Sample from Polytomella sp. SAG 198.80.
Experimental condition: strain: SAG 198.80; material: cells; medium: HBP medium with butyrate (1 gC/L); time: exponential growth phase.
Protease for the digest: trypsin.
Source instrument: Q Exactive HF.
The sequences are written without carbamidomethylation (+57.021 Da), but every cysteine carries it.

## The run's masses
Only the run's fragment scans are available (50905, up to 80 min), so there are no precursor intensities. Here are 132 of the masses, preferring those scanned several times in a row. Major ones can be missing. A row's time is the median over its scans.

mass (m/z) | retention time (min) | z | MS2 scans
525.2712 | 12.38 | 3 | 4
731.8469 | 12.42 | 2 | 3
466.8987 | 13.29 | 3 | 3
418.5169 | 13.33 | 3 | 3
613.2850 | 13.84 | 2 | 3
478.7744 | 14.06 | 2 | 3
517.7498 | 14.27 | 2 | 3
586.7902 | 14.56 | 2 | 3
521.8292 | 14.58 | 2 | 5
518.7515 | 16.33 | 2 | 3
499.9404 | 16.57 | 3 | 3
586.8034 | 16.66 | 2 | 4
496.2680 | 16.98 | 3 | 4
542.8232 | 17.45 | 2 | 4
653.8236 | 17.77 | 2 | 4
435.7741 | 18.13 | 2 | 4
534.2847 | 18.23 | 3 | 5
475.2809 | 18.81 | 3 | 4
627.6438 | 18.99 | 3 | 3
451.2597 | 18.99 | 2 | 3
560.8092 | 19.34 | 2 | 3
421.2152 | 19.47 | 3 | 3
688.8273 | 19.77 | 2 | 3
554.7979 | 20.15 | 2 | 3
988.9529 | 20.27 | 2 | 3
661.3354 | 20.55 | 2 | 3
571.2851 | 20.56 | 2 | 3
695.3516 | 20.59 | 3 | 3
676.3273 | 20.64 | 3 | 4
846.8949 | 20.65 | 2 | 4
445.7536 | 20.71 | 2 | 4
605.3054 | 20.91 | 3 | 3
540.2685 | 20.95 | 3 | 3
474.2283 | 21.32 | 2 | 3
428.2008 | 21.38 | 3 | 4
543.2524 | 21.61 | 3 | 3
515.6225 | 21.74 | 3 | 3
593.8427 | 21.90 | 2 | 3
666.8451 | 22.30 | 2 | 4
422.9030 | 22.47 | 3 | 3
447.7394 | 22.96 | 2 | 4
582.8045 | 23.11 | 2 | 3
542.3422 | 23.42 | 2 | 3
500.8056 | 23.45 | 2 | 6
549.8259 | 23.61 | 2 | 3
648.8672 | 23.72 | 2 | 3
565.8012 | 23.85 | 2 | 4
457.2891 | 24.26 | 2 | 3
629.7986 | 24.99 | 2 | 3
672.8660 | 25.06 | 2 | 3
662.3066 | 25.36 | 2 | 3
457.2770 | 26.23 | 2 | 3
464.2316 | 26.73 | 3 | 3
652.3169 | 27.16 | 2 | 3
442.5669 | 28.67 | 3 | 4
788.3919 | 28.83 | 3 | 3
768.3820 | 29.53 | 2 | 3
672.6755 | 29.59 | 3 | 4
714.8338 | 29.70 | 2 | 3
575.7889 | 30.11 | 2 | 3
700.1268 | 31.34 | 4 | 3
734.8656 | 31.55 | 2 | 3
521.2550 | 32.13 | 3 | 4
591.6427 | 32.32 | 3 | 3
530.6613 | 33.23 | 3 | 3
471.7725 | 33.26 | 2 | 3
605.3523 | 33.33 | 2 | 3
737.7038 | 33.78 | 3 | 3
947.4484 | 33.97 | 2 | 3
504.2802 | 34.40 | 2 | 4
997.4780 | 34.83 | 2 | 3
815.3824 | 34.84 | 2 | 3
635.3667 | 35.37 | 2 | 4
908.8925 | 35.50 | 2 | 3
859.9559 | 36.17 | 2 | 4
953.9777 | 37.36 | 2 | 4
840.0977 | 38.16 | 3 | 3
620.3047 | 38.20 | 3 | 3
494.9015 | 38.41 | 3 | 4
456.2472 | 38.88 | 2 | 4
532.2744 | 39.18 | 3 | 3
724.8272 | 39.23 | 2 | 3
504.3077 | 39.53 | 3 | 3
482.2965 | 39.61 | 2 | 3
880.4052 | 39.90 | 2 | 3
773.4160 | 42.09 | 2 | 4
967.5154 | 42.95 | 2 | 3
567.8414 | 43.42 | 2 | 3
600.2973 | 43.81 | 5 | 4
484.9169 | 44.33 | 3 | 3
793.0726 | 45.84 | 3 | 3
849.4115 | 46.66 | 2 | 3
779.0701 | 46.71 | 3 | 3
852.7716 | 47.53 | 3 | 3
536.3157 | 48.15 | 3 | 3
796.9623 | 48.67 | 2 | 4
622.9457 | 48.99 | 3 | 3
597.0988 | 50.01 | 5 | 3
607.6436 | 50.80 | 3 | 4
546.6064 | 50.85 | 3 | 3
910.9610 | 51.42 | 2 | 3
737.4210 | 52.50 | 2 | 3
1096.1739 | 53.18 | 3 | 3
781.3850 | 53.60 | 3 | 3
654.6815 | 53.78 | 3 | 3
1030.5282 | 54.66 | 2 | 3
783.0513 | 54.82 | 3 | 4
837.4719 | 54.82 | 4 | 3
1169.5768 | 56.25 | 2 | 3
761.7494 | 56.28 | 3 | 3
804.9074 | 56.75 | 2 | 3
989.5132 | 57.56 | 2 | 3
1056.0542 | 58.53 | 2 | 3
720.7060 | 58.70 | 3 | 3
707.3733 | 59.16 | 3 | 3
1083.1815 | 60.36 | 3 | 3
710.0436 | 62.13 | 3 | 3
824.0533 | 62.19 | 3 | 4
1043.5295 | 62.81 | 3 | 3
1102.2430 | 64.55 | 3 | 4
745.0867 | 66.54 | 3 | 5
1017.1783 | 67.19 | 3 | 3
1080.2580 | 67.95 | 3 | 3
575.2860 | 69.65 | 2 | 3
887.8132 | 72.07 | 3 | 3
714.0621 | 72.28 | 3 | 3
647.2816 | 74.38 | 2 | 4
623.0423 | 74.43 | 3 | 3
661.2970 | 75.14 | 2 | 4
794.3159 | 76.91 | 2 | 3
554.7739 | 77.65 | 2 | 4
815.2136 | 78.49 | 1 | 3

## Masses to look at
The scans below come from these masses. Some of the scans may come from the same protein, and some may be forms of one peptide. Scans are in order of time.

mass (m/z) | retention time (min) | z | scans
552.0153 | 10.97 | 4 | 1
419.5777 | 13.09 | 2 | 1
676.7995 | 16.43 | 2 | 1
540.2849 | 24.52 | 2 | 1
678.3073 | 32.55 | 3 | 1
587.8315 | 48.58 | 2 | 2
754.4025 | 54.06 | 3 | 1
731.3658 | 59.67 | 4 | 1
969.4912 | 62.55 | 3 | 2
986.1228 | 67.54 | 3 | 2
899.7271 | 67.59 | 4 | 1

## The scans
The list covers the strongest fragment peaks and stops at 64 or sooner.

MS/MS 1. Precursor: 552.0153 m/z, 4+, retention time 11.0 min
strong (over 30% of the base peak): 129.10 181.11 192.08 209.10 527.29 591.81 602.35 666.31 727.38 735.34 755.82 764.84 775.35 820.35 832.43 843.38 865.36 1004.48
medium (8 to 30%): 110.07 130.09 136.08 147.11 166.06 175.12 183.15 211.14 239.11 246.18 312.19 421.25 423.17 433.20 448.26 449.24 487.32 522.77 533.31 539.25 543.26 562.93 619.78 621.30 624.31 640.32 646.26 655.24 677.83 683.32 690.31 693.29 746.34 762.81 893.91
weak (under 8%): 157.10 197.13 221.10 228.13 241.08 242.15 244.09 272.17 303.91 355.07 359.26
Putative IDs:
1. AHPLTHGDEDKGDTEDQLVK	99%
Protein: tRNA 4-demethylwyosine synthase (AdoMet-dependent) (PPAR00522_LOCUS16277, A0A7S0V940, Polytomella parva)
Marked peaks:
110.07	imm(H)
129.10	y1-H2O
130.09	y1-NH3
147.11	y1
181.11	a2
209.10	b2
246.18	y2
312.19	int. PLT
359.26	y3
487.32	y4
602.35	y5
621.30	int. PLTHGD
624.31	y11++
666.31	y18+++
746.34	y13++
832.43	y7
843.38	y15++
893.91	y16++
1004.48	y9

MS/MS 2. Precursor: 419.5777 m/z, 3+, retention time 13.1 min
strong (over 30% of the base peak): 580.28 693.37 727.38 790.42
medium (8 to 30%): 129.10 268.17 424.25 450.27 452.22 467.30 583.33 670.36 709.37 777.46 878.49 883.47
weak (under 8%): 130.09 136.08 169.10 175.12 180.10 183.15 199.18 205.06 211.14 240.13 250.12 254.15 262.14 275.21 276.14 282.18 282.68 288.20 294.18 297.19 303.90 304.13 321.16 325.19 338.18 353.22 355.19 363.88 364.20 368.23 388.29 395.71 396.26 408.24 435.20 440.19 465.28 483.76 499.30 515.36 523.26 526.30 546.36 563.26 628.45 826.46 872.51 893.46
Putative IDs:
1. ERVGVEGRLNK	40%
Protein: Uncharacterized protein (PPAR00522_LOCUS16906, A0A7S0VJL2, Polytomella parva), if the peptide is right
Marked peaks:
129.10	y1-H2O
130.09	y1-NH3
294.18	y5++
355.19	b7-H2O++
364.20	b7++
408.24	y7++
670.36	b6
709.37	b7-H2O
727.38	b7
872.51	y8
883.47	b8

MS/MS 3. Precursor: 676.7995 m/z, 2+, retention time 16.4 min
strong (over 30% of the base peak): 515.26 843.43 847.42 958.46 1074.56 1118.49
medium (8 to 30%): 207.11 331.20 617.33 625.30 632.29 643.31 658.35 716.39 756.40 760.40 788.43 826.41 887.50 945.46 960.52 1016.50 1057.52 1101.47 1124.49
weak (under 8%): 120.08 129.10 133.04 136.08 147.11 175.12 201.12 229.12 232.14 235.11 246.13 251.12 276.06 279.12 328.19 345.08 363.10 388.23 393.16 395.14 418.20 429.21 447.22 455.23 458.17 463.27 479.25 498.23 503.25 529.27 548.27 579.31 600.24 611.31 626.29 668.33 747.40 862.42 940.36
Putative IDs:
1. SFCDSLQPGEGR	99%
Protein: Golgi apparatus protein 1 (PPAR00522_LOCUS16388, A0A7S0YM23, Polytomella parva)
Marked peaks:
120.08	imm(F)
133.04	imm(C(cam))
175.12	y1
201.12	int. SL
207.11	a2
232.14	y2
235.11	b2
276.06	int. CD
345.08	int. CDS-H2O
363.10	int. CDS
395.14	b3
418.20	y4
498.23	y5-NH3
515.26	y5
625.30	y6-H2O
626.29	y6-NH3
643.31	y6
756.40	y7
826.41	y8-NH3
843.43	y8
958.46	y9
1101.47	y10-NH3
1118.49	y10

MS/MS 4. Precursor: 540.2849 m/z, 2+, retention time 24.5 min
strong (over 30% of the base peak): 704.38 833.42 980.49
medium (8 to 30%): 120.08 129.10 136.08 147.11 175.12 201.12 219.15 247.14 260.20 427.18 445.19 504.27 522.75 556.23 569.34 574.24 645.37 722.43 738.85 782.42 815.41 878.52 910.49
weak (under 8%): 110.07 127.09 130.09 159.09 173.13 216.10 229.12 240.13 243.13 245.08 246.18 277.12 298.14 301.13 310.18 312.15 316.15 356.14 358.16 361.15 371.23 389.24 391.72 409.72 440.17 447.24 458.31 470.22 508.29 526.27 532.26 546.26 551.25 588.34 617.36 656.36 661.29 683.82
Putative IDs:
1. VFESIDEIK	99%
Protein: Uncharacterized protein (PPAR00522_LOCUS20353, A0A7S0YP76, Polytomella parva)
Marked peaks:
120.08	imm(F)
129.10	y1-H2O
130.09	y1-NH3
147.11	y1
173.13	int. SI-CO
201.12	int. SI
219.15	a2
229.12	int. ID
243.13	int. EI
245.08	int. DE
247.14	b2
260.20	y2
277.12	int. FE
298.14	int. SID-H2O
316.15	int. SID
358.16	int. IDE
371.23	y3-H2O
389.24	y3
445.19	int. ESID
504.27	y4
704.38	y6
815.41	y7-H2O
833.42	y7
980.49	y8

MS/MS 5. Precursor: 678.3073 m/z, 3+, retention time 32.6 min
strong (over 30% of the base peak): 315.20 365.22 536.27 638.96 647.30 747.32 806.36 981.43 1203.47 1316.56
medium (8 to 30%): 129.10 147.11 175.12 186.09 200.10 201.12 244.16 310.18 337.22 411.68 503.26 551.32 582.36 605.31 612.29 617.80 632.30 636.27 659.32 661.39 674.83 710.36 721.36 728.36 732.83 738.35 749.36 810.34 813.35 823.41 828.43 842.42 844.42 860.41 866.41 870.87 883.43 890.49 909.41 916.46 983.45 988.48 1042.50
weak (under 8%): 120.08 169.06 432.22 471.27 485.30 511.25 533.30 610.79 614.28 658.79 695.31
Putative IDs:
1. DFRFDEVLADSCREDR picked at isotope +3	75%
Protein: Golgi apparatus protein 1 (PPAR00522_LOCUS16388, A0A7S0YM23, Polytomella parva), if the peptide is right
Marked peaks:
120.08	imm(F)
175.12	y1
411.68	y6++
610.79	y10++
638.96	y15+++
732.83	y12++
806.36	b13++
810.34	b6
870.87	b14++
909.41	b7

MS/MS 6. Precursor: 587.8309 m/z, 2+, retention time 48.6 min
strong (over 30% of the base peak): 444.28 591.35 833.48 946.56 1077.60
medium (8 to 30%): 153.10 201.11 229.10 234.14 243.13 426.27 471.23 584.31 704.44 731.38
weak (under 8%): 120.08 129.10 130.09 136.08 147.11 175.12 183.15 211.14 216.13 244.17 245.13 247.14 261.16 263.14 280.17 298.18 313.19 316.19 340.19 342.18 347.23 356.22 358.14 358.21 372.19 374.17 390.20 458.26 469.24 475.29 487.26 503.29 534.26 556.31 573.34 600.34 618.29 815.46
Putative IDs:
1. PMIELFPLSK	99%
Protein: Alcohol dehydrogenase-like C-terminal domain-containing protein (PPAR00522_LOCUS15429, A0A7S0V6N0, Polytomella parva)
Marked peaks:
120.08	imm(F)
129.10	y1-H2O
130.09	y1-NH3
147.11	y1
183.15	int. PL-CO
201.11	a2
211.14	int. PL
216.13	y2-H2O
229.10	b2
234.14	y2
243.13	int. IE
245.13	int. MI
261.16	int. LF
280.17	int. PLS-H2O
298.18	int. PLS
342.18	b3
347.23	y3
356.22	int. IEL
358.21	int. LFP
372.19	int. ELF-H2O
374.17	int. MIE
390.20	int. ELF
426.27	y4-H2O
444.28	y4
471.23	b4
487.26	int. MIEL
503.29	int. IELF
556.31	a5
573.34	y5-H2O
584.31	b5
591.35	y5
704.44	y6
731.38	b6
815.46	y7-H2O
833.48	y7
946.56	y8
1077.60	y9

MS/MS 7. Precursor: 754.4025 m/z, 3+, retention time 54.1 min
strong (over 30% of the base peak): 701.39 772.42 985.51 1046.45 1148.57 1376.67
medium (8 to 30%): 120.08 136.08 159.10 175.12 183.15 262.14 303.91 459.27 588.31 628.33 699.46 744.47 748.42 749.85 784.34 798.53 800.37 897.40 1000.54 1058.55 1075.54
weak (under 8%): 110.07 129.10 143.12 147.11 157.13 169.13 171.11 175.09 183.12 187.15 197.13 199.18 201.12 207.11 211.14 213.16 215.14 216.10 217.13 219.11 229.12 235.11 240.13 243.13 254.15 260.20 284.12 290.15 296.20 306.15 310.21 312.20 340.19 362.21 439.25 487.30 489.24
Putative IDs: unidentified

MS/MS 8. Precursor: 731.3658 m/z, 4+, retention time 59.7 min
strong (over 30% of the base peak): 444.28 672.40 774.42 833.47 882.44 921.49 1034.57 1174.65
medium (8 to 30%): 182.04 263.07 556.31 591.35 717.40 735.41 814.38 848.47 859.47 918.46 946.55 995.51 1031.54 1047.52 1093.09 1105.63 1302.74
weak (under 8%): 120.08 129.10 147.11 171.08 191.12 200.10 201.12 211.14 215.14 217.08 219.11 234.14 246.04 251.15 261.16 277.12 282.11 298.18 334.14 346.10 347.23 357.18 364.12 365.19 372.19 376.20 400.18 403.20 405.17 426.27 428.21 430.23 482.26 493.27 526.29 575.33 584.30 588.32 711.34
Compared with scan 6, the neutral mass is about 1747.79 Da heavier. The peaks in common include that scan's y1, y2, y3, y4, y5, y7 and y8.
Putative IDs:
1. DM(ox)TDM(ox)LDFAALHNIKPMIELFPLSK	99%
Protein: Alcohol dehydrogenase-like C-terminal domain-containing protein (PPAR00522_LOCUS15429, A0A7S0V6N0, Polytomella parva)
Marked peaks:
120.08	imm(F)
129.10	y1-H2O
147.11	y1
234.14	y2
263.07	b2
298.18	int. PLS
334.14	int. DFA
346.10	b3-H2O
347.23	y3
364.12	b3
365.19	int. LHN
426.27	y4-H2O
444.28	y4
556.31	y14+++
591.35	y5
833.47	y7
946.55	y8
1174.65	y10
1302.74	y11

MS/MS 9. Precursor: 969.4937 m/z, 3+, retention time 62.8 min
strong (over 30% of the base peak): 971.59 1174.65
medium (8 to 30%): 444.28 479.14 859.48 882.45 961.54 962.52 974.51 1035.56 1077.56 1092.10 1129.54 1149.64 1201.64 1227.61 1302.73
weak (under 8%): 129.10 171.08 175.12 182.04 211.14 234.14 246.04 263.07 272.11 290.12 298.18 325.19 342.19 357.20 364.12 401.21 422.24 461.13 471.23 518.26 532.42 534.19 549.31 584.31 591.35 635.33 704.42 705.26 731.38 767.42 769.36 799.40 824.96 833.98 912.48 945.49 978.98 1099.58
Compared with scan 8, the neutral mass is about 15.97 Da lighter. The peaks in common include scan 8's b2, b3, y2, y4, y5 and y10.
Putative IDs:
1. DM(ox)TDMLDFAALHNIKPMIELFPLSK	90%
Protein: Alcohol dehydrogenase-like C-terminal domain-containing protein (PPAR00522_LOCUS15429, A0A7S0V6N0, Polytomella parva)
Marked peaks:
129.10	y1-H2O
234.14	y2
263.07	b2
298.18	int. PLS
364.12	b3
444.28	y4
461.13	b4-H2O
471.23	int. PMIE
479.14	b4
584.31	int. PMIEL
591.35	y5
705.26	b6-H2O
731.38	int. PMIELF
824.96	y14-H2O++
833.98	y14++
961.54	y17++
1174.65	y10

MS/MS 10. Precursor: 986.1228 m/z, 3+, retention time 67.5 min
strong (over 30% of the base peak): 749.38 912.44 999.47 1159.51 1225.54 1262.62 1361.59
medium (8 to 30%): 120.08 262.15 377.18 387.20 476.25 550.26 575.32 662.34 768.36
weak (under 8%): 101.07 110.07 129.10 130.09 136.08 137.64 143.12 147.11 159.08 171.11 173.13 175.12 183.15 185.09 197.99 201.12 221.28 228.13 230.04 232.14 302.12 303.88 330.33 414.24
Putative IDs:
1. GILGFTDEQVVSSDFTTCSYSSVVDSR	40%
Marked peaks:
101.07	imm(Q)
120.08	imm(F)
136.08	imm(Y)
143.12	a2
171.11	b2
175.12	y1
228.13	int. QV
262.15	y2
377.18	y3
414.24	int. QVVS
476.25	y4
575.32	y5
662.34	y6
749.38	y7
912.44	y8
999.47	y9
1159.51	y10
1361.59	y12

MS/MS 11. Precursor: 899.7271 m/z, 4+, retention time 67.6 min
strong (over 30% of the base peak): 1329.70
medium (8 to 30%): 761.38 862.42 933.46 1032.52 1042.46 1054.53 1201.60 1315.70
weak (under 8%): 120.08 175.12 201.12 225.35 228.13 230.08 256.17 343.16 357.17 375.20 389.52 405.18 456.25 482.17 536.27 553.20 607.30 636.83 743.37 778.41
Putative IDs:
1. SIAPSIVADSASTAAAAAAAATAALAAPSIVATETINER	60%
Protein: GBF-interacting protein 1 N-terminal domain-containing protein (PPAR00522_LOCUS11381, A0A7S0V1V5, Polytomella parva), if the peptide is right
Marked peaks:
175.12	y1
201.12	b2
228.13	int. IN
357.17	int. INE
456.25	b5
743.37	y6-H2O
761.38	y6
862.42	y7
933.46	y8
1329.70	y12

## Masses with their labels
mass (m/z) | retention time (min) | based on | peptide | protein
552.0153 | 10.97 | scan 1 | AHPLTHGDEDKGDTEDQLVK | tRNA 4-demethylwyosine synthase (AdoMet-dependent) (A0A7S0V940)
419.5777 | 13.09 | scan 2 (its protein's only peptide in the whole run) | ERVGVEGRLNK (only a guess) | Uncharacterized protein (A0A7S0VJL2), if the peptide is right (rests on one peptide)
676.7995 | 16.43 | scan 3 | SFCDSLQPGEGR | Golgi apparatus protein 1 (A0A7S0YM23)
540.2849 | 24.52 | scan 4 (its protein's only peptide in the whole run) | VFESIDEIK | Uncharacterized protein (A0A7S0YP76) (rests on one peptide)
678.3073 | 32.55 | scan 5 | DFRFDEVLADSCREDR picked at isotope +3 (uncertain) | Golgi apparatus protein 1 (A0A7S0YM23), if the peptide is right
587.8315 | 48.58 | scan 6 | PMIELFPLSK | Alcohol dehydrogenase-like C-terminal domain-containing protein (A0A7S0V6N0)
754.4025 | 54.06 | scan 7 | not assigned | -
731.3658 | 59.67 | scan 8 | DM(ox)TDM(ox)LDFAALHNIKPMIELFPLSK | Alcohol dehydrogenase-like C-terminal domain-containing protein (A0A7S0V6N0)
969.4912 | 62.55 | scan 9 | DM(ox)TDMLDFAALHNIKPMIELFPLSK | Alcohol dehydrogenase-like C-terminal domain-containing protein (A0A7S0V6N0)
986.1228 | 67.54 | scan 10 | GILGFTDEQVVSSDFTTCSYSSVVDSR (only a guess) | -
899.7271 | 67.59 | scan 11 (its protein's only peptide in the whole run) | SIAPSIVADSASTAAAAAAAATAALAAPSIVATETINER (uncertain) | GBF-interacting protein 1 N-terminal domain-containing protein (A0A7S0V1V5), if the peptide is right (rests on one peptide)

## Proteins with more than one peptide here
- Scans 6, 8 and 9: 2 peptides of Alcohol dehydrogenase-like C-terminal domain-containing protein (PPAR00522_LOCUS15429, A0A7S0V6N0, Polytomella parva). These scans cover residues 114-138 of its 140 residues.